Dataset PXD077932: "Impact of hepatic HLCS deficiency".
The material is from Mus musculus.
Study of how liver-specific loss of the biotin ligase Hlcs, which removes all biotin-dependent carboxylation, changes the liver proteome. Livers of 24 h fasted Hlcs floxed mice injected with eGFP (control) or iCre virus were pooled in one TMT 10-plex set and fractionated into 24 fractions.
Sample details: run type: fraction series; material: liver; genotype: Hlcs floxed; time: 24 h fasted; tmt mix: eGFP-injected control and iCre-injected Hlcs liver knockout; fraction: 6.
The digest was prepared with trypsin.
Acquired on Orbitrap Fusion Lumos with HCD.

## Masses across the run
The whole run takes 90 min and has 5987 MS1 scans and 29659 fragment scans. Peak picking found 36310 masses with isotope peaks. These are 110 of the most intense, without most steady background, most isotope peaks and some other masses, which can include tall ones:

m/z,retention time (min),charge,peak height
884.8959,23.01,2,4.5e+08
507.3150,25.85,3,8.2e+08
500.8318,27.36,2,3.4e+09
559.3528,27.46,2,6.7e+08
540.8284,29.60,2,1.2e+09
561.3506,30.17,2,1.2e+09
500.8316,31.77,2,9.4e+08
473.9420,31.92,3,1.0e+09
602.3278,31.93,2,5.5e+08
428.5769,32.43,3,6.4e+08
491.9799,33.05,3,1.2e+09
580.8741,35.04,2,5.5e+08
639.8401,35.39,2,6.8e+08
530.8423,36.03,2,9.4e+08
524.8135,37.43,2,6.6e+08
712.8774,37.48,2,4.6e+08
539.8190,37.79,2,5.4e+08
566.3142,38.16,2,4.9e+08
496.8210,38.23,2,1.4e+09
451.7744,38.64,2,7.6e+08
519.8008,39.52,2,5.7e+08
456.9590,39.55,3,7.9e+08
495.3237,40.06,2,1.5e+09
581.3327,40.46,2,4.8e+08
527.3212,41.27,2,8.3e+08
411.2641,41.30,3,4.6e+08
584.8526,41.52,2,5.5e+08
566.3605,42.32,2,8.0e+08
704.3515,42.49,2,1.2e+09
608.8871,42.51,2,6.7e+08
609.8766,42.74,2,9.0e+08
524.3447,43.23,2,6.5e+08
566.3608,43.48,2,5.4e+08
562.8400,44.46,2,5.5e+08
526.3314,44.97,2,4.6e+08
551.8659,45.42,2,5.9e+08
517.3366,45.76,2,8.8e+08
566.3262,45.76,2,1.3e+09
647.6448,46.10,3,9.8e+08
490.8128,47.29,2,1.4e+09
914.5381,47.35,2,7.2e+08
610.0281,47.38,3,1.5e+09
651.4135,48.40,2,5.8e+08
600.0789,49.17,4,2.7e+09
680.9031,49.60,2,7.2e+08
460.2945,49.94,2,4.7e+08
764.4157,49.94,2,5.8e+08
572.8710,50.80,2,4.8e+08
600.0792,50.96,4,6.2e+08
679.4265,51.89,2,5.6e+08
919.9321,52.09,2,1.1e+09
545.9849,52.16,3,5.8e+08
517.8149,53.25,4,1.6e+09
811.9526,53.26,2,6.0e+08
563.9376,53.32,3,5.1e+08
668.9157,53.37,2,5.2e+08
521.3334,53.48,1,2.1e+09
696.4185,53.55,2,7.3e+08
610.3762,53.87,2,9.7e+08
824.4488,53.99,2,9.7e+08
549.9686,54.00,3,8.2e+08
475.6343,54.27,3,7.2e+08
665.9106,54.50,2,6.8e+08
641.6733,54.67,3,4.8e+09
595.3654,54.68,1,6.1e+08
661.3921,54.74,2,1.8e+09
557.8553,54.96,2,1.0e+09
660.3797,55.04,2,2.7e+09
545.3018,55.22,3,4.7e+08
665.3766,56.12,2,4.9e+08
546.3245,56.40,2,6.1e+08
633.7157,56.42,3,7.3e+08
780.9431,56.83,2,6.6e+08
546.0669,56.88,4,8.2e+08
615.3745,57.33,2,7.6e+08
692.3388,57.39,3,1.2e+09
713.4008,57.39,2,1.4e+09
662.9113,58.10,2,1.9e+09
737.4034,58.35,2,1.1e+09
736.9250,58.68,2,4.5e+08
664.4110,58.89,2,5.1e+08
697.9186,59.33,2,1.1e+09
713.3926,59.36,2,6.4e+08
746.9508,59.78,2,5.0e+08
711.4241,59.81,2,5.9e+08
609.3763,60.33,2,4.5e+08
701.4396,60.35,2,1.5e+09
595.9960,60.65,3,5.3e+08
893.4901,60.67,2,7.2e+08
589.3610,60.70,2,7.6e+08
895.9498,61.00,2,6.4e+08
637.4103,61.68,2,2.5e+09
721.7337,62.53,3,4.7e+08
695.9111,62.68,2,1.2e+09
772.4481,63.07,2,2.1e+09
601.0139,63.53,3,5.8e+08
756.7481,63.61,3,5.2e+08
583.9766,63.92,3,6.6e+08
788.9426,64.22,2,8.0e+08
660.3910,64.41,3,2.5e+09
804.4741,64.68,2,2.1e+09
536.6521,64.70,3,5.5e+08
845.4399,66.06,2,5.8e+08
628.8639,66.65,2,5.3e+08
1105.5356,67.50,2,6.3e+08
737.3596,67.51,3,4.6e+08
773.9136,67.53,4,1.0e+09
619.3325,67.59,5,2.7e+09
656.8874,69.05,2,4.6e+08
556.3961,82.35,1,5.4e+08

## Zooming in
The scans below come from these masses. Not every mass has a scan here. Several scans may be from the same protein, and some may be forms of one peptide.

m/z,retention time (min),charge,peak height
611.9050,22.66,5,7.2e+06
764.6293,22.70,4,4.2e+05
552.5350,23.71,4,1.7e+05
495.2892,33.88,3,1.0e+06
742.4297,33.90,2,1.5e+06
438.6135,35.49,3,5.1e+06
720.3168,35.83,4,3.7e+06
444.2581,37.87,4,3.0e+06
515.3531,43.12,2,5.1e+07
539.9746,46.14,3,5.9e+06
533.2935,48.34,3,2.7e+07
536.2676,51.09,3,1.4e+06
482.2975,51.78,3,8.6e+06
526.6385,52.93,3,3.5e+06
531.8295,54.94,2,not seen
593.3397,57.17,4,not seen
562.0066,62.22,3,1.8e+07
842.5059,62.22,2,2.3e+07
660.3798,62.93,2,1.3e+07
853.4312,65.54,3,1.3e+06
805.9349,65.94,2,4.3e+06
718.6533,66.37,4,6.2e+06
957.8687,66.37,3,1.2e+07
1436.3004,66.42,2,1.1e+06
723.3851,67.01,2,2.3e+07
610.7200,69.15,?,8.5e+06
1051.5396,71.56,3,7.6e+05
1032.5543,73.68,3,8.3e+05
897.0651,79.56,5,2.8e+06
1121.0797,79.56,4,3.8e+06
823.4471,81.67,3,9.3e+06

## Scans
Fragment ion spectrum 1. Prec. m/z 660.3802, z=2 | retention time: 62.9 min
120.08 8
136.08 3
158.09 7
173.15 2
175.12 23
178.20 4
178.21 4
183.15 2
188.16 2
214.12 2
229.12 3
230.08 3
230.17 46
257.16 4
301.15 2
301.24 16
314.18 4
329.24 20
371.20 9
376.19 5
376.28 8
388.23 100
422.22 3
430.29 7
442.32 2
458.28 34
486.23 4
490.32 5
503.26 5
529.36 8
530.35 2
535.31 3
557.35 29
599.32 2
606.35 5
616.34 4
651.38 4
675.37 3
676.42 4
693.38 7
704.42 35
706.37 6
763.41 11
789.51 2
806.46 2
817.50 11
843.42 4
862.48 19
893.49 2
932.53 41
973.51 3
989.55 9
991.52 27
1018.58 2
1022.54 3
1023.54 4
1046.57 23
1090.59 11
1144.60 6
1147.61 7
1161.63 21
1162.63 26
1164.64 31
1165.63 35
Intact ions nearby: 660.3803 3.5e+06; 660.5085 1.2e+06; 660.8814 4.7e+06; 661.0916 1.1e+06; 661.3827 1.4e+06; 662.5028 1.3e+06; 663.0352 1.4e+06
Fragment assignments: {"y1": 175.12, "y4": 388.23, "y5": 503.26, "y6": 616.34, "y7": 763.41, "y8": 862.48, "y9": 991.52, "b1": 329.24, "b2": 458.28, "b3": 557.35, "b4": 704.42, "b5": 817.50, "b6": 932.53, "b7": 989.55, "b8": 1046.57, "y1-NH3": 158.09, "y2-NH3": 257.16, "y3-NH3": 314.18, "y4-NH3": 371.20, "y5-NH3": 486.23, "y6-NH3": 599.32, "y9-H2O": 973.51, "a1": 301.24, "a2": 430.29, "a3": 529.36, "a4": 676.42, "a5": 789.51, "a8": 1018.58, "precursor-H2O++": 651.38, "int. GGV": 214.12, "int. EV": 229.12, "int. DGG": 230.08, "int. EVF": 376.19, "immonium F": 120.08, "intact tag": 230.17}
Match: [TMT6plex]-VEVFLDGGVR
Confidence in the match: secure, 99%
Source protein: 2-Hydroxyacid oxidase 1 (Hao1, Q9WU19)

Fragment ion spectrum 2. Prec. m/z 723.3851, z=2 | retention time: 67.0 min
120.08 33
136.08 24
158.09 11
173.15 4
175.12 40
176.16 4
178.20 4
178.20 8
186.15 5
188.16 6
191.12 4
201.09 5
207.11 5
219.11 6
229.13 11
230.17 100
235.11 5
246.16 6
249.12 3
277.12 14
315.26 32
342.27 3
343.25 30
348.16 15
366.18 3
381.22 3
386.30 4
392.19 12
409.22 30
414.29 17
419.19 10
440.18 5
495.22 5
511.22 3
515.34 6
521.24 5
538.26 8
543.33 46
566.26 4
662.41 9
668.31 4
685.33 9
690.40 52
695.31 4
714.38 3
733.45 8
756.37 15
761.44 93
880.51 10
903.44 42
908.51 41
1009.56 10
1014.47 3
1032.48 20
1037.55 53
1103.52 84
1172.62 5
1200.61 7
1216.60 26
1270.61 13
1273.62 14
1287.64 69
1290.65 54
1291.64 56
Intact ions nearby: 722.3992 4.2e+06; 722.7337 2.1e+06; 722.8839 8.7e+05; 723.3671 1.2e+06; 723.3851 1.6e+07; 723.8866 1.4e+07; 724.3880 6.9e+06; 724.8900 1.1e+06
Fragment assignments: {"y1": 175.12, "y2": 246.16, "y3": 409.22, "y4": 538.26, "y5": 685.33, "y6": 756.37, "y7": 903.44, "y8": 1032.48, "y9": 1103.52, "b1": 343.25, "b2": 414.29, "b3": 543.33, "b4": 690.40, "b5": 761.44, "b6": 908.51, "b7": 1037.55, "b8": 1200.61, "y1-NH3": 158.09, "y2-NH3": 229.13, "y3-NH3": 392.19, "y4-NH3": 521.24, "y5-NH3": 668.31, "y8-H2O": 1014.47, "a1": 315.26, "a2": 386.30, "a3": 515.34, "a4": 662.41, "a5": 733.45, "a6": 880.51, "a7": 1009.56, "a8": 1172.62, "precursor-H2O++": 714.38, "int. FA-CO": 191.12, "int. AE": 201.09, "int. YA-CO": 207.11, "int. FA": 219.11, "int. YA": 235.11, "int. EF-CO": 249.12, "int. EF": 277.12, "int. AEF": 348.16, "int. FAF": 366.18, "int. AEFA": 419.19, "int. FEY": 440.18, "int. EFAF": 495.22, "int. AFEY": 511.22, "immonium F": 120.08, "immonium Y": 136.08, "intact tag": 230.17}
Match: [TMT6plex]-IAEFAFEYAR
Confidence in the match: secure, 99%
Source protein: Isocitrate dehydrogenase [NAD] subunit alpha, mitochondrial (Idh3a, Q9D6R2)

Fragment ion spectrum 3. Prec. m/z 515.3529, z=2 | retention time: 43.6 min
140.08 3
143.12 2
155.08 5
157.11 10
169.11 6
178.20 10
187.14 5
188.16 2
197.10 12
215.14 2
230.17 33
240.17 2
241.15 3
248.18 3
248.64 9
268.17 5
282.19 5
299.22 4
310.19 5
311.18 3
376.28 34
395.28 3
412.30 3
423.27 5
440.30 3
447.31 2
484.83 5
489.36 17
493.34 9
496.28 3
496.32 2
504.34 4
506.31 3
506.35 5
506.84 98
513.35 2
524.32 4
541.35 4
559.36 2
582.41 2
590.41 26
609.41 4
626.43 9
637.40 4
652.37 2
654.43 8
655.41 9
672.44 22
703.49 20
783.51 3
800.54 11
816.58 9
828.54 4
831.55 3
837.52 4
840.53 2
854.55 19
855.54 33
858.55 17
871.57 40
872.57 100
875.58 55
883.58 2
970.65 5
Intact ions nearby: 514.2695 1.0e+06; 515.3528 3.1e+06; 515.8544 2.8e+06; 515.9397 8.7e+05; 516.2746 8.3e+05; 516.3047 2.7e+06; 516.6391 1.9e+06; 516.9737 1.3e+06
Fragment assignments: {"y1": 376.28, "y2": 489.36, "y3": 590.41, "y4": 703.49, "y5": 816.58, "b4": 440.30, "b5": 541.35, "b6": 654.43, "b2-NH3": 197.10, "b3-NH3": 310.19, "b4-NH3": 423.27, "b5-NH3": 524.32, "b6-NH3": 637.40, "a3": 299.22, "a4": 412.30, "a5": 513.35, "a6": 626.43, "precursor-H2O++": 506.35, "precursor-NH3++": 506.84, "intact tag": 230.17}
Match: RGILTLK[TMT6plex]
Confidence in the match: secure, 99%
Source protein: Actin, cytoplasmic 2 (Actg1, P63260) (or a close relative)

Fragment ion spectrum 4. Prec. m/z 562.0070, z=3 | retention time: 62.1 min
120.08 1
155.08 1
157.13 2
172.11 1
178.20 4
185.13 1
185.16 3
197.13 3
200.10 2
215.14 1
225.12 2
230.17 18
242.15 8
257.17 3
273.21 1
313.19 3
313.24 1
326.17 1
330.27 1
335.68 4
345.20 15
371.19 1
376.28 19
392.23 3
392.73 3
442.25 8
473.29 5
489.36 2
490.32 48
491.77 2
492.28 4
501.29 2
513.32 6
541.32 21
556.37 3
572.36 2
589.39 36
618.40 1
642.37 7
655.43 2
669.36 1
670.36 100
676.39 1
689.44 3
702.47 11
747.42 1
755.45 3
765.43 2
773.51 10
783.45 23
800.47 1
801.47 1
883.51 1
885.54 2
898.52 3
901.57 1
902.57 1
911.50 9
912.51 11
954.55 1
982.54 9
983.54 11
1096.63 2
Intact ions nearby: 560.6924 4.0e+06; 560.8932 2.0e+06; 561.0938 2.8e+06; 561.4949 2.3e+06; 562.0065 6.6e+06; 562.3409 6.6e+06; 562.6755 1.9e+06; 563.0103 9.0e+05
Fragment assignments: {"y1": 376.28, "y2": 490.32, "y3": 589.39, "y4": 702.47, "y5": 773.51, "y6": 901.57, "b1": 345.20, "b2": 442.25, "b3": 541.32, "b4": 670.36, "b5": 783.45, "b6": 911.50, "b7": 982.54, "y2-NH3": 473.29, "b5-H2O": 765.43, "a3": 513.32, "a4": 642.37, "a5": 755.45, "a6": 883.51, "a7": 954.55, "int. AL-CO": 157.13, "int. QA-CO": 172.11, "int. AL": 185.13, "int. PV": 197.13, "int. QA": 200.10, "int. IQ": 242.15, "int. IQA": 313.19, "int. PVE": 326.17, "int. EIQ": 371.19, "intact tag": 230.17}
Match: [TMT6plex]-DPVEIQALVNK[TMT6plex]
Confidence in the match: secure, 99%
Source protein: LYR motif-containing protein 4 (Lyrm4, Q8K215)
Likely interfering peptide: [TMT6plex]-GIVGVENVAELK[TMT6plex], charge 3, m/z 562.68; its peaks: y2 489.36, b4 556.37, y3 618.40, b5 655.43, y4 689.44, b7 898.52

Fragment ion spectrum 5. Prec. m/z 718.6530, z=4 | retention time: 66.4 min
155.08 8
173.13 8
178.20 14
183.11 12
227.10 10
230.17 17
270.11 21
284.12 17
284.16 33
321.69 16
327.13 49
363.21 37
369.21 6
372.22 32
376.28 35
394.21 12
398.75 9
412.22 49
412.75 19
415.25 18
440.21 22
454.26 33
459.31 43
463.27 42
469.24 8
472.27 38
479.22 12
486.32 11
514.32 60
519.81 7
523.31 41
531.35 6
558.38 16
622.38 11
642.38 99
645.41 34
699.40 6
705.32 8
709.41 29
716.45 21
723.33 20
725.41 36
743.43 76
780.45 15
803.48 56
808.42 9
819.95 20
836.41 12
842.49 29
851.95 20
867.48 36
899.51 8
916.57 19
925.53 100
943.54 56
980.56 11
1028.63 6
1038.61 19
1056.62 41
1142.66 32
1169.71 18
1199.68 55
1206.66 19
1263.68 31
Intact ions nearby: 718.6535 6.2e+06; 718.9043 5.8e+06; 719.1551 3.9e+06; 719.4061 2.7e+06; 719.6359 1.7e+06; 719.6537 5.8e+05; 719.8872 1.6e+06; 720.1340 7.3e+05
Fragment assignments: {"y1": 376.28, "y2": 523.31, "y3": 622.38, "y4": 709.41, "y5": 780.45, "y6": 867.48, "y7": 980.56, "y9": 1206.66, "y10": 1263.68, "y15++": 851.95, "b3": 415.25, "b4": 514.32, "b5": 642.38, "b6": 743.43, "b7": 842.49, "b8": 943.54, "b9": 1056.62, "b10": 1169.71, "y2-CH4SO": 459.31, "y3-CH4SO": 558.38, "y4-CH4SO": 645.41, "y5-CH4SO": 716.45, "y6-CH4SO": 803.48, "y7-CH4SO": 916.57, "y9-CH4SO": 1142.66, "y10-CH4SO": 1199.68, "y15-CH4SO++": 819.95, "b6-H2O": 725.41, "b8-H2O": 925.53, "b9-H2O": 1038.61, "a4": 486.32, "a9": 1028.63, "int. PG": 155.08, "int. PE": 227.10, "int. PGD": 270.11, "int. GPE": 284.12, "int. PGDG": 327.13, "int. PGDGI": 440.21, "intact tag": 230.17}
Match: [TMT6plex]-AGGVQTVTLIPGDGIGPEISASVM[Oxidation]K[TMT6plex]
Confidence in the match: secure, 99%
Source protein: Isocitrate dehydrogenase [NAD] subunit alpha, mitochondrial (Idh3a, Q9D6R2)

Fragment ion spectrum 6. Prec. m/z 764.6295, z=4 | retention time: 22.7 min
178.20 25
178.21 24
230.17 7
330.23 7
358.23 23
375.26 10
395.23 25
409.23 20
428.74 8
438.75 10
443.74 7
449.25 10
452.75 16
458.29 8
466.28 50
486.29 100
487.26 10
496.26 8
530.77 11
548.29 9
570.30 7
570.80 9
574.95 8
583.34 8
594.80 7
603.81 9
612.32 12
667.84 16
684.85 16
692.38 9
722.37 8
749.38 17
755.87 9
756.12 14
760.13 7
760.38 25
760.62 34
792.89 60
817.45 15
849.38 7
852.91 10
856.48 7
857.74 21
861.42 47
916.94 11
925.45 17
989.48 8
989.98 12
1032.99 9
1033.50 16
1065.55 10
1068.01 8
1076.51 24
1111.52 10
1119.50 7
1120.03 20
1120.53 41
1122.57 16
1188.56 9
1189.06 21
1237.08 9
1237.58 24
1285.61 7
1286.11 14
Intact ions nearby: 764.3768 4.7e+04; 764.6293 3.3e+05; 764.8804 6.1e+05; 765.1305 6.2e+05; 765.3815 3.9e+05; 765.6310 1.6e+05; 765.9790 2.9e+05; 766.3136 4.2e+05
Fragment assignments: {"y4": 466.28, "y7": 856.48, "y7++": 428.74, "y10++": 570.30, "y12++": 684.85, "y13++": 749.38, "y14++": 792.89, "y15++": 861.42, "y16++": 925.45, "y17++": 989.48, "y18++": 1032.99, "y19++": 1076.51, "y20++": 1120.03, "y21++": 1188.56, "y22++": 1237.08, "y23++": 1285.61, "b1": 358.23, "b2": 486.29, "b3": 583.34, "b5": 817.45, "b5++": 409.23, "b6++": 452.75, "b7++": 496.26, "b9++": 603.81, "b10++": 667.84, "y4-NH3": 449.25, "y6-NH3": 692.38, "y9-NH3": 1065.55, "y10-NH3": 1122.57, "y15-NH3++": 852.91, "y16-NH3++": 916.94, "y19-NH3++": 1068.01, "y20-NH3++": 1111.52, "b6-H2O++": 443.74, "b7-H2O++": 487.26, "b8-H2O++": 530.77, "b9-H2O++": 594.80, "a1": 330.23, "a2": 458.29, "precursor-H2O++++": 760.13, "precursor-NH3++++": 760.38, "intact tag": 230.17, "y10++ M+1": 570.80, "precursor-NH3++++ M+1": 760.62, "y17++ M+1": 989.98, "y18++ M+1": 1033.50, "y20++ M+1": 1120.53, "y21++ M+1": 1189.06, "y22++ M+1": 1237.58, "y23++ M+1": 1286.11}
Match: [TMT6plex]-QQPPHSSSQQHSETQGPEFSRPPPR
Confidence in the match: secure, 99%
Source protein: Ubiquinone biosynthesis protein COQ9, mitochondrial (Coq9, Q8K1Z0)

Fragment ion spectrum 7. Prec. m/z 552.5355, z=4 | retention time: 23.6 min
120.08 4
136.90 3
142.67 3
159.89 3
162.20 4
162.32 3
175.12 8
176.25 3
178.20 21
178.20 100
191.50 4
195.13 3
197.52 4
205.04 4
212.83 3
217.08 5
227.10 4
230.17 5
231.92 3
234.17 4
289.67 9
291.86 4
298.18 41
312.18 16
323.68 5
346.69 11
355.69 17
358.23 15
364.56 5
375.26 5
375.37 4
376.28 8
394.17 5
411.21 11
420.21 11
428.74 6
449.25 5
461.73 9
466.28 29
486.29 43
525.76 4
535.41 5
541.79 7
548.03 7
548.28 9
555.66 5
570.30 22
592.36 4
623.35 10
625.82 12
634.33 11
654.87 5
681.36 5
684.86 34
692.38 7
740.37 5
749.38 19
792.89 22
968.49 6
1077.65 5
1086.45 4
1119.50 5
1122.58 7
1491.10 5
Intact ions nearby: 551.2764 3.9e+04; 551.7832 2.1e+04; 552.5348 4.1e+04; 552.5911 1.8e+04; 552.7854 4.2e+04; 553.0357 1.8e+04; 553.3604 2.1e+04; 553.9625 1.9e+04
Against scan 6, this peptide measures about 848.38 Da lighter. The peaks in common include that scan's b1, b2, y4, y7++, y10++, y12++, y13++ and y14++.
Fragment assignments: {"y1": 175.12, "y4": 466.28, "y7++": 428.74, "y9++": 541.79, "y10++": 570.30, "y11++": 634.33, "y12++": 684.86, "y13++": 749.38, "y14++": 792.89, "b1": 358.23, "b2": 486.29, "b3": 623.35, "b3++": 312.18, "b4++": 355.69, "b5++": 420.21, "y4-NH3": 449.25, "y6-NH3": 692.38, "y10-NH3": 1122.58, "y11-NH3++": 625.82, "y13-H2O++": 740.37, "b4-H2O++": 346.69, "b5-H2O++": 411.21, "b6-H2O++": 461.73, "b7-H2O++": 525.76, "precursor-H2O++++": 548.03, "precursor-NH3++++": 548.28, "int. SE": 217.08, "int. PE": 227.10, "immonium F": 120.08, "intact tag": 230.17}
Match: [TMT6plex]-QQHSETQGPEFSRPPPR
Confidence in the match: secure, 99%
Source protein: Ubiquinone biosynthesis protein COQ9, mitochondrial (Coq9, Q8K1Z0)

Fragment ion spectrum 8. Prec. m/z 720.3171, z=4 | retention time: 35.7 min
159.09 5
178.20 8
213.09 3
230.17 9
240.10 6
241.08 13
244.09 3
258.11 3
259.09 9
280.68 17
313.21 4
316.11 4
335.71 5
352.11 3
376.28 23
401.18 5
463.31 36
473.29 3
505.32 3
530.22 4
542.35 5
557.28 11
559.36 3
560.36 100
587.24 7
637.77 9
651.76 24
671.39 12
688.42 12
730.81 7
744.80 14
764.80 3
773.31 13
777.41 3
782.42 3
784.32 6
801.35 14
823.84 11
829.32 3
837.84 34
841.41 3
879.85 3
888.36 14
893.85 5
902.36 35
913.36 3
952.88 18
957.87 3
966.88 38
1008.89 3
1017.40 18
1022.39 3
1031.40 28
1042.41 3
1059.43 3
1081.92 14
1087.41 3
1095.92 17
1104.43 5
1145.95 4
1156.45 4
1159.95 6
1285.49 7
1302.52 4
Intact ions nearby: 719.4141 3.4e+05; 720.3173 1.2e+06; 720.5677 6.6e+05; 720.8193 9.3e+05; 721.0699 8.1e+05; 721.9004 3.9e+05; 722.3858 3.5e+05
Fragment assignments: {"y1": 376.28, "y2": 463.31, "y3": 560.36, "y3++": 280.68, "y4": 688.42, "b2": 313.21, "b4": 557.28, "b6": 801.35, "b6++": 401.18, "b8": 1059.43, "b8++": 530.22, "b9++": 587.24, "b10": 1302.52, "b10++": 651.76, "b11++": 744.80, "b12++": 773.31, "b13++": 837.84, "b14++": 902.36, "b15++": 966.88, "b16++": 1031.40, "b17++": 1095.92, "b18++": 1159.95, "y3-H2O": 542.35, "y4-NH3": 671.39, "y4-H2O++": 335.71, "b6-NH3": 784.32, "b7-NH3": 913.36, "b8-NH3": 1042.41, "b9-NH3": 1156.45, "b10-NH3": 1285.49, "b12-NH3++": 764.80, "b13-NH3++": 829.32, "b14-NH3++": 893.85, "b15-H2O++": 957.87, "b16-H2O++": 1022.39, "b17-NH3++": 1087.41, "int. EQ-H2O": 240.10, "int. EE-H2O": 241.08, "int. EN": 244.09, "int. EQ": 258.11, "int. EE": 259.09, "int. GEE": 316.11, "immonium W": 159.09, "intact tag": 230.17}
Match: RREDEDEENEWGEEEEEQPSK[TMT6plex]
Confidence in the match: secure, 99%
Source protein: Spliceosome associated factor 3, U4/U6 recycling protein (Sart3, Q9JLI8)

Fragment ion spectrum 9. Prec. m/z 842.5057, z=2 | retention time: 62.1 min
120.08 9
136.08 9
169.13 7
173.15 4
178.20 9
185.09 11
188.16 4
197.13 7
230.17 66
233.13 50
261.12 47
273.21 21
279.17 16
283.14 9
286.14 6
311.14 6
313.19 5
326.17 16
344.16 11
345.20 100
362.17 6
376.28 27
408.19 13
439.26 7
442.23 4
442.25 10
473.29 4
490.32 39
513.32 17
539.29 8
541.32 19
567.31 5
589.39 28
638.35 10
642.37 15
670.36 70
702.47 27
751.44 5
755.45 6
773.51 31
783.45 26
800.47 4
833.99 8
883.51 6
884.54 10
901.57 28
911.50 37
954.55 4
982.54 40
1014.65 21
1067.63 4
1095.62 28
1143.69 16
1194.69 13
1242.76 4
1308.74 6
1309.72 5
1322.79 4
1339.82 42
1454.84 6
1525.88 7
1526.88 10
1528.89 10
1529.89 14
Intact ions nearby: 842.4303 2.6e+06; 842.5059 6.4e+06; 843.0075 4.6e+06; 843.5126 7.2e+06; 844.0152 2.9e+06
Same neutral mass as scan 4, at another charge and at about the same time. Shared peaks include scan 4's b6, b7, y1, y2, y3, y4, y5 and y6.
Fragment assignments: {"y1": 376.28, "y2": 490.32, "y3": 589.39, "y4": 702.47, "y5": 773.51, "y6": 901.57, "y7": 1014.65, "y8": 1143.69, "y9": 1242.76, "y10": 1339.82, "b1": 345.20, "b2": 442.25, "b3": 541.32, "b4": 670.36, "b5": 783.45, "b6": 911.50, "b7": 982.54, "b8": 1095.62, "b9": 1194.69, "b10": 1308.74, "y2-NH3": 473.29, "y6-NH3": 884.54, "y10-NH3": 1322.79, "a3": 513.32, "a4": 642.37, "a5": 755.45, "a6": 883.51, "a7": 954.55, "a8": 1067.63, "precursor-NH3++": 833.99, "int. PV-CO": 169.13, "int. PV": 197.13, "int. IQA": 313.19, "int. PVE": 326.17, "int. PVEI": 439.26, "int. EIQA": 442.23, "int. PVEIQ": 567.31, "int. PVEIQA": 638.35, "intact tag": 230.17}
Match: [TMT6plex]-DPVEIQALVNK[TMT6plex]
Confidence in the match: secure, 99%
Source protein: LYR motif-containing protein 4 (Lyrm4, Q8K215)

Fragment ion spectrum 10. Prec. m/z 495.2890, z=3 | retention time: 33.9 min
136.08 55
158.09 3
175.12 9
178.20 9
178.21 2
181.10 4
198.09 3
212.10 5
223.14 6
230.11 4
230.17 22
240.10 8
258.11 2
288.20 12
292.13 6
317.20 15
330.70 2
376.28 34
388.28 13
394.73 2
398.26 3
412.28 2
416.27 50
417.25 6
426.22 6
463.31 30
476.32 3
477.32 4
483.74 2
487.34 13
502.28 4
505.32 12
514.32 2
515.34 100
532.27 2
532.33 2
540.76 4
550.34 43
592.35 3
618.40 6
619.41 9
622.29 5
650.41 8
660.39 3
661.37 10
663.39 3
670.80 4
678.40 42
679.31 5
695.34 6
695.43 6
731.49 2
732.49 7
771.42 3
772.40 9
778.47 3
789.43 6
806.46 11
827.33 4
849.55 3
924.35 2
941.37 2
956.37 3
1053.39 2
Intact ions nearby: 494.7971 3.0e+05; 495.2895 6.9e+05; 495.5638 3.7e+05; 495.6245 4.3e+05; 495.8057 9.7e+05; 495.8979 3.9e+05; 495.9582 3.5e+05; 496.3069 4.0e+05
Fragment assignments: {"y1": 376.28, "y2": 463.31, "y3": 550.34, "b1": 317.20, "b2": 416.27, "b3": 515.34, "b4": 678.40, "b5": 806.46, "y3-H2O": 532.33, "y4-NH3": 661.37, "y4-H2O++": 330.70, "y5-H2O++": 394.73, "b2-H2O": 398.26, "b4-H2O": 660.39, "b5-NH3": 789.43, "a2": 388.28, "a3": 487.34, "a4": 650.41, "a5": 778.47, "int. YQ": 292.13, "immonium Y": 136.08, "intact tag": 230.17}
Match: [TMT6plex]-SVVYQQSSK[TMT6plex]
Confidence in the match: secure, 99%
Source protein: Ubiquitin carboxyl-terminal hydrolase 10 (Usp10, P52479)

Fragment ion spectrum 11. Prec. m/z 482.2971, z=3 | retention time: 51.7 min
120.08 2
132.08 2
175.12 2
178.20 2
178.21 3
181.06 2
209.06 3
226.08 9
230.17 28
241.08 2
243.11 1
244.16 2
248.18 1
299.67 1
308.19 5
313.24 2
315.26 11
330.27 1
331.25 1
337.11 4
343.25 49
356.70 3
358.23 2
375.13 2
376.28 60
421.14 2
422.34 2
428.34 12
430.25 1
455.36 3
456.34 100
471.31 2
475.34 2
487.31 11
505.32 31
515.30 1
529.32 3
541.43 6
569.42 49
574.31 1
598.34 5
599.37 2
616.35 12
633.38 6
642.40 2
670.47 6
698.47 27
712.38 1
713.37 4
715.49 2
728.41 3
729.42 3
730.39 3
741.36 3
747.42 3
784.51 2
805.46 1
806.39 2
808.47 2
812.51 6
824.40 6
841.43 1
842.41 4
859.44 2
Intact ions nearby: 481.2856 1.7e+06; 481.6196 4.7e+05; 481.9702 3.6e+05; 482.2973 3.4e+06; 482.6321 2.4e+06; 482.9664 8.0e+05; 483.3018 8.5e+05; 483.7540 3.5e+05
Fragment assignments: {"y1": 376.28, "y2": 505.32, "y3": 633.38, "y4": 747.42, "b1": 343.25, "b2": 456.34, "b3": 569.42, "b4": 698.47, "b5": 812.51, "y2-H2O": 487.31, "y2-H2O++": 244.16, "y3-NH3": 616.35, "y3-H2O++": 308.19, "y4-NH3": 730.39, "y5-NH3": 859.44, "a1": 315.26, "a2": 428.34, "a3": 541.43, "a4": 670.47, "a5": 784.51, "int. NQ": 243.11, "intact tag": 230.17}
Match: [TMT6plex]-LIIENQEK[TMT6plex]
Confidence in the match: secure, 99%
Source protein: LYR motif-containing protein 4 (Lyrm4, Q8K215)

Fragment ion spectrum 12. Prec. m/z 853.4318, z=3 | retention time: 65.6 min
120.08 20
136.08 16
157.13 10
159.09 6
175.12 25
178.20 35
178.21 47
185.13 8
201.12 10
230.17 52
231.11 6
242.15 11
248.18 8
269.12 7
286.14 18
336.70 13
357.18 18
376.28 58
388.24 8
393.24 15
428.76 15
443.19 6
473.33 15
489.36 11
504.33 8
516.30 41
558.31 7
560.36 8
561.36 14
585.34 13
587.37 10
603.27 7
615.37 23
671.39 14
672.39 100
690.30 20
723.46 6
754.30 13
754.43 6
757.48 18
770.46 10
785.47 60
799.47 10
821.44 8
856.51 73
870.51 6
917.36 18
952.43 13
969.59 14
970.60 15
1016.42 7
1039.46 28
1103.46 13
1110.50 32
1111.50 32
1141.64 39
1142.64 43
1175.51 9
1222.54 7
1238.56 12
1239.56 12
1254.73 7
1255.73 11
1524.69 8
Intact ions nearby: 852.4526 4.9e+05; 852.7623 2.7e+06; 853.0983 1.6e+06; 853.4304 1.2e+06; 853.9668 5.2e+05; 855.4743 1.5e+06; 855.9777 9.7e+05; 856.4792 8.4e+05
Fragment assignments: {"y1": 175.12, "y6": 754.30, "y7": 917.36, "y8": 1016.42, "y9": 1103.46, "b2": 388.24, "b3": 516.30, "b4": 615.37, "b5": 672.39, "b6": 785.47, "b7": 856.51, "b8": 969.59, "b10": 1141.64, "b11": 1254.73, "y5-CH4SO": 603.27, "y6-CH4SO": 690.30, "y8-CH4SO": 952.43, "y9-CH4SO": 1039.46, "y10-CH4SO": 1110.50, "y11-CH4SO": 1238.56, "a4": 587.37, "a6": 757.48, "int. GIA": 242.15, "int. LGD": 286.14, "int. DLQ": 357.18, "immonium Y": 136.08, "intact tag": 230.17, "b8 M+1": 970.60, "y10-CH4SO M+1": 1111.50, "b10 M+1": 1142.64, "y11-CH4SO M+1": 1239.56, "b11 M+1": 1255.73}
Match: [TMT6plex]-GTQVGIALGDLQASVYSC[Carbamidomethyl]M[Oxidation]GQR via the M+2 peak
Confidence in the match: secure, 99%
Source protein: Sedoheptulokinase (Shpk, Q9D5J6)

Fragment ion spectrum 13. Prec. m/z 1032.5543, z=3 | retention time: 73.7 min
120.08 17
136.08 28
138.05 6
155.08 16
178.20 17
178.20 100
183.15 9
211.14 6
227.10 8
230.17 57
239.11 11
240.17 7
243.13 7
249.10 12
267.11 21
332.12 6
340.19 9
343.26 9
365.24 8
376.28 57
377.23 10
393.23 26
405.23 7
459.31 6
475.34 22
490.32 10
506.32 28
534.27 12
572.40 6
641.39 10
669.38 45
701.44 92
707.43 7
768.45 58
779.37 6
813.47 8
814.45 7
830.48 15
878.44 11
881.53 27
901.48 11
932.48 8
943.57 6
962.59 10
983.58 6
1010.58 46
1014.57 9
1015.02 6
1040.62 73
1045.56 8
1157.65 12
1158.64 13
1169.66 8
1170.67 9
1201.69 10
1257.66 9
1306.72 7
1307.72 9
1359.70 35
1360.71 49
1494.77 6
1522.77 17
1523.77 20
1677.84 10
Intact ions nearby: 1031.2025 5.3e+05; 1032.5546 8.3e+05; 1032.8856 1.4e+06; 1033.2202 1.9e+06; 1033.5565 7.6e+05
Fragment assignments: {"y1": 376.28, "y2": 475.34, "y4": 701.44, "y5": 830.48, "y6": 943.57, "y7": 1040.62, "y8": 1169.66, "y9": 1306.72, "b1": 393.23, "b2": 506.32, "b3": 669.38, "b4": 768.45, "b5": 881.53, "b6": 1010.58, "b7": 1157.65, "b9": 1359.70, "b10": 1522.77, "a1": 365.24, "a3": 641.39, "a10": 1494.77, "int. PG": 155.08, "int. PL-CO": 183.15, "int. PL": 211.14, "int. EP": 227.10, "int. HE-CO": 239.11, "int. LE": 243.13, "int. HE-H2O": 249.10, "int. HE": 267.11, "int. EPL": 340.19, "int. PGIH": 405.23, "int. PGIHE": 534.27, "immonium F": 120.08, "immonium Y": 136.08, "intact tag": 230.17, "b7 M+1": 1158.64, "y8 M+1": 1170.67, "y9 M+1": 1307.72, "b9 M+1": 1360.71, "b10 M+1": 1523.77}
Match: [TMT6plex]-YLYVLEFSDYPGIHEPLEPEVK[TMT6plex]
Confidence in the match: secure, 99%
Source protein: Carboxypeptidase N catalytic chain (Cpn1, Q9JJN5)

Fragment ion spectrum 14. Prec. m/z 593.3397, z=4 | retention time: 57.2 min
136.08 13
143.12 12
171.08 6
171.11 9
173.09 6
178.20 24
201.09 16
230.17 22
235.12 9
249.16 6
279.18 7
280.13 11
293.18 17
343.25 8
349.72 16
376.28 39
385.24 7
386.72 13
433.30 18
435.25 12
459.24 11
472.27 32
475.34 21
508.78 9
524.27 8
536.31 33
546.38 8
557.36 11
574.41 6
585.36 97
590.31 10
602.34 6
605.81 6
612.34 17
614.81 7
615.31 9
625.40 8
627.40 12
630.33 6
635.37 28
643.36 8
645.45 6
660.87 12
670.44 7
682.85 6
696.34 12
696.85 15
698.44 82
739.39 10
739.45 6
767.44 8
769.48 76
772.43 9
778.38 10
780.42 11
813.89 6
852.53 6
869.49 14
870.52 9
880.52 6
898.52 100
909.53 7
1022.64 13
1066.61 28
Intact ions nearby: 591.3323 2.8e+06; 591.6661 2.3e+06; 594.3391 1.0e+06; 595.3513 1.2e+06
Fragment assignments: {"y1": 376.28, "y2": 536.31, "y3": 635.37, "y4": 772.43, "y4++": 386.72, "y5": 869.49, "y5++": 435.25, "y9++": 612.34, "y10++": 660.87, "b2": 171.11, "b7": 739.45, "a2": 143.12, "intact tag": 230.17}
Match: VALEGLRPTIPPGISPHVC[Carbamidomethyl]K[TMT6plex]
Confidence in the match: probable, 90%
Source protein: Scaffold protein ILK (Ilk, O55222)

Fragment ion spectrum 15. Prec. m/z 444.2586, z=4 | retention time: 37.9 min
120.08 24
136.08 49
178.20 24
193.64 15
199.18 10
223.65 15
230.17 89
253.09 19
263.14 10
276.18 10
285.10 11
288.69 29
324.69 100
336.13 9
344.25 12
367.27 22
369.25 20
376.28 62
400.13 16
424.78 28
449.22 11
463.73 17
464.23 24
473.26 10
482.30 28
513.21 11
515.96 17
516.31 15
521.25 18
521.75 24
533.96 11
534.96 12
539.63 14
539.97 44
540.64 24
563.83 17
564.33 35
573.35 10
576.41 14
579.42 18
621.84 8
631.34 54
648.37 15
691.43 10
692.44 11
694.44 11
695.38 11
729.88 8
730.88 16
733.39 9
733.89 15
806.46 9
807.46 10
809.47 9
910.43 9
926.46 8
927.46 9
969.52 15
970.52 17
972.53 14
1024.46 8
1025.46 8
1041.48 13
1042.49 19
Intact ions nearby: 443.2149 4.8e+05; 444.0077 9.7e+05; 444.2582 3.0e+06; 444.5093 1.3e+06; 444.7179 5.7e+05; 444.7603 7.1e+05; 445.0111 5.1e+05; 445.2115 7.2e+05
Fragment assignments: {"y1": 376.28, "y2++": 367.27, "y3++": 424.78, "y4++": 482.30, "y5++": 563.83, "b1++": 193.64, "b3": 648.37, "b3++": 324.69, "b5": 926.46, "b5++": 463.73, "b6": 1041.48, "b6++": 521.25, "b2-NH3": 516.31, "b3-NH3": 631.34, "b6-NH3": 1024.46, "immonium F": 120.08, "immonium Y": 136.08, "intact tag": 230.17, "b5 M+1": 927.46, "b6-NH3 M+1": 1025.46}
Match: [TMT6plex]-RFDYDDK[TMT6plex]K[TMT6plex]
Confidence in the match: secure, 99%
Source protein: Cytochrome P450 2E1 (Cyp2e1, Q05421)

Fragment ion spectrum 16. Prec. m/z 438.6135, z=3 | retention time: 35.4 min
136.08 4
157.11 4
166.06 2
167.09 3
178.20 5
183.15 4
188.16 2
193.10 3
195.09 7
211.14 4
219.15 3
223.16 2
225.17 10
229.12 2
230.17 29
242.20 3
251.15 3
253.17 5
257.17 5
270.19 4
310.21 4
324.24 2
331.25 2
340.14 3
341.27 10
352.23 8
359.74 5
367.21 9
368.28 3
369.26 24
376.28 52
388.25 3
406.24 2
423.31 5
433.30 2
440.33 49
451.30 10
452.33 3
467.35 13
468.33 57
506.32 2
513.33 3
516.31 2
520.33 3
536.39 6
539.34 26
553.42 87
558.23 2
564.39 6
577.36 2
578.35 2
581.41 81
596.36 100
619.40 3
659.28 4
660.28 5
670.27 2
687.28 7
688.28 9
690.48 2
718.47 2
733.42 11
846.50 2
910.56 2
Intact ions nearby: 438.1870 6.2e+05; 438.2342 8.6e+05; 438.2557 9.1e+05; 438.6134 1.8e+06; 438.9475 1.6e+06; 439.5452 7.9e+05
Fragment assignments: {"y1": 376.28, "y2": 539.34, "y3": 596.36, "y4": 733.42, "y4++": 367.21, "y5": 846.50, "b2": 270.19, "b3": 369.26, "b4": 468.33, "b5": 581.41, "b6": 718.47, "b6++": 359.74, "b7++": 388.25, "y3-H2O": 578.35, "b2-NH3": 253.17, "b3-NH3": 352.23, "b4-NH3": 451.30, "b5-NH3": 564.39, "a2": 242.20, "a3": 341.27, "a4": 440.33, "a5": 553.42, "a6": 690.48, "int. HG-CO": 167.09, "int. HG": 195.09, "int. LH-CO": 223.16, "int. LH": 251.15, "immonium Y": 136.08, "intact tag": 230.17}
Match: RIVVLHGYK[TMT6plex]
Confidence in the match: secure, 99%
Source protein: Cytochrome P450 2E1 (Cyp2e1, Q05421)

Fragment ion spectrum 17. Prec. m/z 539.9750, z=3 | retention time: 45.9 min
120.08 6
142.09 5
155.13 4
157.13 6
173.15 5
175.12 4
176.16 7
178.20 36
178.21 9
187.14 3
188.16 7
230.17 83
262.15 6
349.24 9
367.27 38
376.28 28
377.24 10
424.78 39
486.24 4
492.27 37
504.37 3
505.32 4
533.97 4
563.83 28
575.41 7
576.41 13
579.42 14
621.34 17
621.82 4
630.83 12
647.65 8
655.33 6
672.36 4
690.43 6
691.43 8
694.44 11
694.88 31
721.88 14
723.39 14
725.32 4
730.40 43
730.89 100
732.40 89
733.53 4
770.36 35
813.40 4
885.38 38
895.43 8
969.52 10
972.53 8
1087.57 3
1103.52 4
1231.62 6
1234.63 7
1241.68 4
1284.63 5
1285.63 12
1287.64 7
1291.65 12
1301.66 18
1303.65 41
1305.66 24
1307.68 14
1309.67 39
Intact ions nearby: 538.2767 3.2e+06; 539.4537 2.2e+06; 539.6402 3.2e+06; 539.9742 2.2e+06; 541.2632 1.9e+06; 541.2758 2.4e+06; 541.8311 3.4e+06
Relative to scan 15, the neutral mass is about 156.10 Da lighter. Shared peaks include scan 15's y1, y2++, y3++ and y5++. Shifted by that mass: scan 15's b3 to 492.27 (b2 here), b5 to 770.36 (b4 here), b6 to 885.38 (b5 here).
Fragment assignments: {"y1": 376.28, "y2": 733.53, "y2++": 367.27, "y3++": 424.78, "y5++": 563.83, "y6": 1241.68, "y6++": 621.34, "b1": 377.24, "b2": 492.27, "b3": 655.33, "b4": 770.36, "b5": 885.38, "b6++": 621.82, "a1": 349.24, "precursor-H2O+++": 533.97, "immonium F": 120.08, "intact tag": 230.17}
Match: [TMT6plex]-FDYDDK[TMT6plex]K[TMT6plex]
Confidence in the match: secure, 99%
Source protein: Cytochrome P450 2E1 (Cyp2e1, Q05421)

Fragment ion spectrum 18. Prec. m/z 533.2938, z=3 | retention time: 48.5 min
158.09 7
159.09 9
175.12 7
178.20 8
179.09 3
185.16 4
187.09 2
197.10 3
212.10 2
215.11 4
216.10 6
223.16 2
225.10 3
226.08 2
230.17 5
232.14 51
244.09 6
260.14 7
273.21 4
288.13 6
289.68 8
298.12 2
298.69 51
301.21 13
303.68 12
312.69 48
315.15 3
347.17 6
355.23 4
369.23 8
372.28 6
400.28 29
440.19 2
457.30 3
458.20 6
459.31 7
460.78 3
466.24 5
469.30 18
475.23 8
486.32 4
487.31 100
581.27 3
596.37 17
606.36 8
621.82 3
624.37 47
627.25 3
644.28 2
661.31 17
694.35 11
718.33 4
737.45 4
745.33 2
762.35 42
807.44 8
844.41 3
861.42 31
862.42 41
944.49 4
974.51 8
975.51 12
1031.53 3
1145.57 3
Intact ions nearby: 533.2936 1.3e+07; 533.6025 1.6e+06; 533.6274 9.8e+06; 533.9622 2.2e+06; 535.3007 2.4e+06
Fragment assignments: {"y1": 175.12, "y2": 232.14, "y3": 347.17, "y4": 475.23, "y5": 661.31, "y6": 762.35, "y7": 861.42, "y8": 974.51, "b1": 301.21, "b2": 400.28, "b3": 487.31, "b4": 624.37, "b4++": 312.69, "b5": 737.45, "b5++": 369.23, "y1-NH3": 158.09, "y2-NH3": 215.11, "y4-NH3": 458.20, "y5-NH3": 644.28, "b3-H2O": 469.30, "b4-H2O": 606.36, "b4-H2O++": 303.68, "a1": 273.21, "a2": 372.28, "a3": 459.31, "a4": 596.37, "int. SH-CO": 197.10, "int. QD-CO": 216.10, "int. SH": 225.10, "int. QD": 244.09, "int. TW-CO": 260.14, "int. TW": 288.13, "int. WQ": 315.15, "immonium W": 159.09, "intact tag": 230.17}
Match: [TMT6plex]-AVSHLVTWQDGR
Confidence in the match: secure, 99%
Source protein: Sedoheptulokinase (Shpk, Q9D5J6)

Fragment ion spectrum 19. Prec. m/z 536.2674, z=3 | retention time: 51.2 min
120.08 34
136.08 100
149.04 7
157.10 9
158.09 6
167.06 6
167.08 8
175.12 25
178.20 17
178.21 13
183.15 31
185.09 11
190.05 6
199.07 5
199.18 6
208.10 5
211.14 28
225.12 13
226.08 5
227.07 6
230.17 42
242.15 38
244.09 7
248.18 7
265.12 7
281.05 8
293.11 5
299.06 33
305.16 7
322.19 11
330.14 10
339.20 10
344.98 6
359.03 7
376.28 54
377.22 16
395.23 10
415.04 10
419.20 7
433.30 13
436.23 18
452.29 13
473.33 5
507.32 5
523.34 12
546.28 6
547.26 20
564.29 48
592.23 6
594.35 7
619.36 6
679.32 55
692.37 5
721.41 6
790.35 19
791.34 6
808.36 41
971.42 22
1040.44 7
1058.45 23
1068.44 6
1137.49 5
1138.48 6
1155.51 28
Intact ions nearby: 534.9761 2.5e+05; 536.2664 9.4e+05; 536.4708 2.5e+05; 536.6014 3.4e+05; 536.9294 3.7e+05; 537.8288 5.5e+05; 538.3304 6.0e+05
Fragment assignments: {"y1": 175.12, "y2": 322.19, "y3": 436.23, "y4": 564.29, "y5": 679.32, "y6": 808.36, "y7": 971.42, "y8": 1058.45, "y9": 1155.51, "b2": 242.15, "b3": 339.20, "b4": 452.29, "y1-NH3": 158.09, "y2-NH3": 305.16, "y3-NH3": 419.20, "y4-H2O": 546.28, "y4-NH3": 547.26, "y6-H2O": 790.35, "y6-NH3": 791.34, "y8-H2O": 1040.44, "y9-H2O": 1137.49, "y9-NH3": 1138.48, "b2-NH3": 225.12, "int. PS-CO": 157.10, "int. PS-H2O": 167.08, "int. PL-CO": 183.15, "int. PS": 185.09, "int. PL": 211.14, "int. DQ": 244.09, "int. YE-CO": 265.12, "int. YE": 293.11, "int. PLPS": 395.23, "int. PSYED": 592.23, "immonium F": 120.08, "immonium Y": 136.08}
Match: IQPLPSYEDQNFR
Confidence in the match: secure, 99%
Source protein: Hydroxylysine kinase (Hykk, Q5U5V2)

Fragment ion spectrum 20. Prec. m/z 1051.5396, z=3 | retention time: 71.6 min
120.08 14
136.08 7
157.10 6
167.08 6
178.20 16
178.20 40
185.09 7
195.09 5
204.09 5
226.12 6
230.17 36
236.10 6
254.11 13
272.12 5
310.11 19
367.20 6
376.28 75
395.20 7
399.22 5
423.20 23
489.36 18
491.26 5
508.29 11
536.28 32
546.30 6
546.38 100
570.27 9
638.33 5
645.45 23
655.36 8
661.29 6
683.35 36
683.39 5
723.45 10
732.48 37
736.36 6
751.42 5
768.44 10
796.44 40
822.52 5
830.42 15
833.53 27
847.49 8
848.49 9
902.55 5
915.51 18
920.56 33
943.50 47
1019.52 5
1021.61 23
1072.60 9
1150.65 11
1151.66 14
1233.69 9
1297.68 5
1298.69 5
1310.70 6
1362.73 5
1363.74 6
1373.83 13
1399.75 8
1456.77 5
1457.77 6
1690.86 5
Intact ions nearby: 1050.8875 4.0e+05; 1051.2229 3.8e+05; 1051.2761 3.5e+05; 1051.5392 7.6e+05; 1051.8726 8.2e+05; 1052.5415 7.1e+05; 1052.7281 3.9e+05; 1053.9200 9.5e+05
Fragment assignments: {"y1": 376.28, "y2": 489.36, "y3": 546.38, "y4": 645.45, "y5": 732.48, "y6": 833.53, "y7": 920.56, "y8": 1021.61, "y9": 1150.65, "y10": 1297.68, "b2": 195.09, "b3": 310.11, "b4": 423.20, "b5": 536.28, "b6": 683.35, "b7": 796.44, "b8": 943.50, "y7-H2O": 902.55, "y10-CH4SO": 1233.69, "y11-CH4SO": 1362.73, "y15-CH4SO": 1690.86, "b12-H2O++": 655.36, "a4": 395.20, "a5": 508.29, "a7": 768.44, "a8": 915.51, "int. VG": 157.10, "int. PS-H2O": 167.08, "int. PS": 185.09, "int. AGP": 226.12, "int. PSS-H2O": 254.11, "int. PSS": 272.12, "int. GDLL": 399.22, "immonium F": 120.08, "intact tag": 230.17, "y9 M+1": 1151.66, "y10 M+1": 1298.69, "y11-CH4SO M+1": 1363.74}
Match: HGDLLFLFPSSLAGPSSEM[Oxidation]ETSTSVGLK[TMT6plex]
Confidence in the match: secure, 98%
Source protein: Nuclear protein localization protein 4 homolog (Nploc4, P60670)

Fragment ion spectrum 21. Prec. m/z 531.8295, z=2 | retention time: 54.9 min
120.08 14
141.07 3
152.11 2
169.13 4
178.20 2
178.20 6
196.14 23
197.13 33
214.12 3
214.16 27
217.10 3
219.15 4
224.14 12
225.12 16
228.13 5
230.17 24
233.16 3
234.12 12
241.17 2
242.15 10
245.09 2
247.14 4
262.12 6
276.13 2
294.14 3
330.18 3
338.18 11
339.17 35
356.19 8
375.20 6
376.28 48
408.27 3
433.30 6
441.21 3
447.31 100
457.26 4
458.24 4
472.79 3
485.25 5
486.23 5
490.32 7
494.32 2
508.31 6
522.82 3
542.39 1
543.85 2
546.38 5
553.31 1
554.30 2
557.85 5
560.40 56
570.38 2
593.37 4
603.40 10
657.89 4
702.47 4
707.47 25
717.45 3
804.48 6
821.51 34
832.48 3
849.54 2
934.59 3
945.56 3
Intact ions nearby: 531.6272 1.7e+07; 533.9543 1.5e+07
Fragment assignments: {"y1": 376.28, "y2": 447.31, "y3": 560.40, "y4": 707.47, "y5": 821.51, "y6": 934.59, "b2": 242.15, "b3": 356.19, "y3-H2O": 542.39, "y5-NH3": 804.48, "b2-H2O": 224.14, "b2-NH3": 225.12, "b3-H2O": 338.18, "b3-NH3": 339.17, "b4-H2O": 485.25, "b4-NH3": 486.23, "a2": 214.16, "precursor-H2O++": 522.82, "int. LN": 228.13, "int. NF-CO": 234.12, "int. NF": 262.12, "int. LNF": 375.20, "immonium F": 120.08, "intact tag": 230.17}
Match: QLNFLAK[TMT6plex]
Confidence in the match: secure, 99%
Source protein: Scaffold protein ILK (Ilk, O55222)

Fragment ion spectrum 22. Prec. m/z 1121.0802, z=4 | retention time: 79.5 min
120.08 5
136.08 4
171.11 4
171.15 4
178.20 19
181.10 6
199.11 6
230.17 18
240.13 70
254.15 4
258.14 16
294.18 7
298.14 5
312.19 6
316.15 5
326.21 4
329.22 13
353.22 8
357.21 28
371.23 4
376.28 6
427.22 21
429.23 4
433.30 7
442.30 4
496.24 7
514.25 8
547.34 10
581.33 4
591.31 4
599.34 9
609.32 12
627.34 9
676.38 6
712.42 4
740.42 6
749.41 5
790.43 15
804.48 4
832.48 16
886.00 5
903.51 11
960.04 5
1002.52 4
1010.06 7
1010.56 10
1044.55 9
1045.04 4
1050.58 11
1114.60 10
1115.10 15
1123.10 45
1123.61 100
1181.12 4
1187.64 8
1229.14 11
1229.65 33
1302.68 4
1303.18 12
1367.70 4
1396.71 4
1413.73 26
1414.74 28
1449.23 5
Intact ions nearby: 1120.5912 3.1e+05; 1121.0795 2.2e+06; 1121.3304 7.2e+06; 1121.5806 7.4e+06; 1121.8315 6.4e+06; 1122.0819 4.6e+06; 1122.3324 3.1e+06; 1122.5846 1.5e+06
Fragment assignments: {"y1": 376.28, "y2": 433.30, "y3": 547.34, "y4": 676.38, "y5": 790.43, "y6": 903.51, "y7": 1050.58, "y8": 1187.64, "y10": 1413.73, "y11++": 886.00, "y13++": 1010.06, "y15++": 1123.10, "y17++": 1229.14, "y18++": 1302.68, "b3": 258.14, "b4": 357.21, "y10-NH3": 1396.71, "y15-NH3++": 1114.60, "b3-H2O": 240.13, "a4": 329.22, "int. PT-CO": 171.11, "int. PT-H2O": 181.10, "int. PT": 199.11, "int. IPT-H2O": 294.18, "int. LDS-H2O": 298.14, "int. IPT": 312.19, "int. LDS": 316.15, "int. PTLD": 427.22, "int. LDSL": 429.23, "int. PTLDS": 514.25, "int. PTLDSL": 627.34, "int. PETFK[TMT6plex]": 832.48, "immonium F": 120.08, "immonium Y": 136.08, "intact tag": 230.17, "y13++ M+1": 1010.56, "y15-NH3++ M+1": 1115.10, "y15++ M+1": 1123.61, "y10 M+1": 1414.74}
Match: GTVVIPTLDSLLFDNYEFPDPETFK[TMT6plex]PEHFLNENGK[TMT6plex]
Confidence in the match: probable, 90%
Source protein: Cytochrome P450 2E1 (Cyp2e1, Q05421)

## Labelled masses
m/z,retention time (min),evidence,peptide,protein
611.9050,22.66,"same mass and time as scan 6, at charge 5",[TMT6plex]-QQPPHSSSQQHSETQGPEFSRPPPR,Coq9
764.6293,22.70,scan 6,[TMT6plex]-QQPPHSSSQQHSETQGPEFSRPPPR,Coq9
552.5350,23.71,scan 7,[TMT6plex]-QQHSETQGPEFSRPPPR,Coq9
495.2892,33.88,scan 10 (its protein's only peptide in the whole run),[TMT6plex]-SVVYQQSSK[TMT6plex],Usp10 (rests on one peptide)
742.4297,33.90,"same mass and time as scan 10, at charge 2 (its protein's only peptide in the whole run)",[TMT6plex]-SVVYQQSSK[TMT6plex],Usp10 (rests on one peptide)
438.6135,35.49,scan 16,RIVVLHGYK[TMT6plex],Cyp2e1
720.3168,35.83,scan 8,RREDEDEENEWGEEEEEQPSK[TMT6plex],Sart3
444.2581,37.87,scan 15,[TMT6plex]-RFDYDDK[TMT6plex]K[TMT6plex],Cyp2e1
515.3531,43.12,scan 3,RGILTLK[TMT6plex],Actg1 (or a close relative)
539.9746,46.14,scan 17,[TMT6plex]-FDYDDK[TMT6plex]K[TMT6plex],Cyp2e1
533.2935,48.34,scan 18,[TMT6plex]-AVSHLVTWQDGR,Shpk
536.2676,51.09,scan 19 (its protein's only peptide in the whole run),IQPLPSYEDQNFR,Hykk (rests on one peptide)
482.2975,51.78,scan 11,[TMT6plex]-LIIENQEK[TMT6plex],Lyrm4
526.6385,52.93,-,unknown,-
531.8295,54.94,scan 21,QLNFLAK[TMT6plex],Ilk
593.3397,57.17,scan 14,VALEGLRPTIPPGISPHVC[Carbamidomethyl]K[TMT6plex],Ilk
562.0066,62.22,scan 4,[TMT6plex]-DPVEIQALVNK[TMT6plex],Lyrm4
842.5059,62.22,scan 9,[TMT6plex]-DPVEIQALVNK[TMT6plex],Lyrm4
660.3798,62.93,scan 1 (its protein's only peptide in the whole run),[TMT6plex]-VEVFLDGGVR,Hao1 (rests on one peptide)
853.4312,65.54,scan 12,[TMT6plex]-GTQVGIALGDLQASVYSC[Carbamidomethyl]M[Oxidation]GQR via the M+2 peak,Shpk
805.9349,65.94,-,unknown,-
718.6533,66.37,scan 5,[TMT6plex]-AGGVQTVTLIPGDGIGPEISASVM[Oxidation]K[TMT6plex],Idh3a
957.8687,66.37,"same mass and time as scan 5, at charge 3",[TMT6plex]-AGGVQTVTLIPGDGIGPEISASVM[Oxidation]K[TMT6plex],Idh3a
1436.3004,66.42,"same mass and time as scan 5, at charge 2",[TMT6plex]-AGGVQTVTLIPGDGIGPEISASVM[Oxidation]K[TMT6plex],Idh3a
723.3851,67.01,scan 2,[TMT6plex]-IAEFAFEYAR,Idh3a
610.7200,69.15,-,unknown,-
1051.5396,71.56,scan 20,HGDLLFLFPSSLAGPSSEM[Oxidation]ETSTSVGLK[TMT6plex],Nploc4
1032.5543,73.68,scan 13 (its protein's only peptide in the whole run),[TMT6plex]-YLYVLEFSDYPGIHEPLEPEVK[TMT6plex],Cpn1 (rests on one peptide)
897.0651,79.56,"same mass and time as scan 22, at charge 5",GTVVIPTLDSLLFDNYEFPDPETFK[TMT6plex]PEHFLNENGK[TMT6plex],Cyp2e1
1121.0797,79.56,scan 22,GTVVIPTLDSLLFDNYEFPDPETFK[TMT6plex]PEHFLNENGK[TMT6plex],Cyp2e1
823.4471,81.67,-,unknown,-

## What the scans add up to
- Scans 2 and 5: 2 peptides of Isocitrate dehydrogenase [NAD] subunit alpha, mitochondrial (Idh3a, Q9D6R2). These scans cover residues 28-52 and 179-188 of its 366 residues.
- Scans 4, 9 and 11: 2 peptides of LYR motif-containing protein 4 (Lyrm4, Q8K215). These scans cover residues 48-58 and 81-88 of its 91 residues.
- Scans 6 and 7: 2 peptides of Ubiquinone biosynthesis protein COQ9, mitochondrial (Coq9, Q8K1Z0). These scans cover residues 52-76 of its 313 residues.
- Scans 12 and 18: 2 peptides of Sedoheptulokinase (Shpk, Q9D5J6). These scans cover residues 118-129 and 248-269 of its 476 residues.
- Scans 14 and 21: 2 peptides of Scaffold protein ILK (Ilk, O55222). These scans cover residues 192-198 and 404-423 of its 452 residues.
- Scans 15, 16, 17 and 22: 4 peptides of Cytochrome P450 2E1 (Cyp2e1, Q05421). These scans cover residues 76-84, 188-195 and 386-420 of its 493 residues.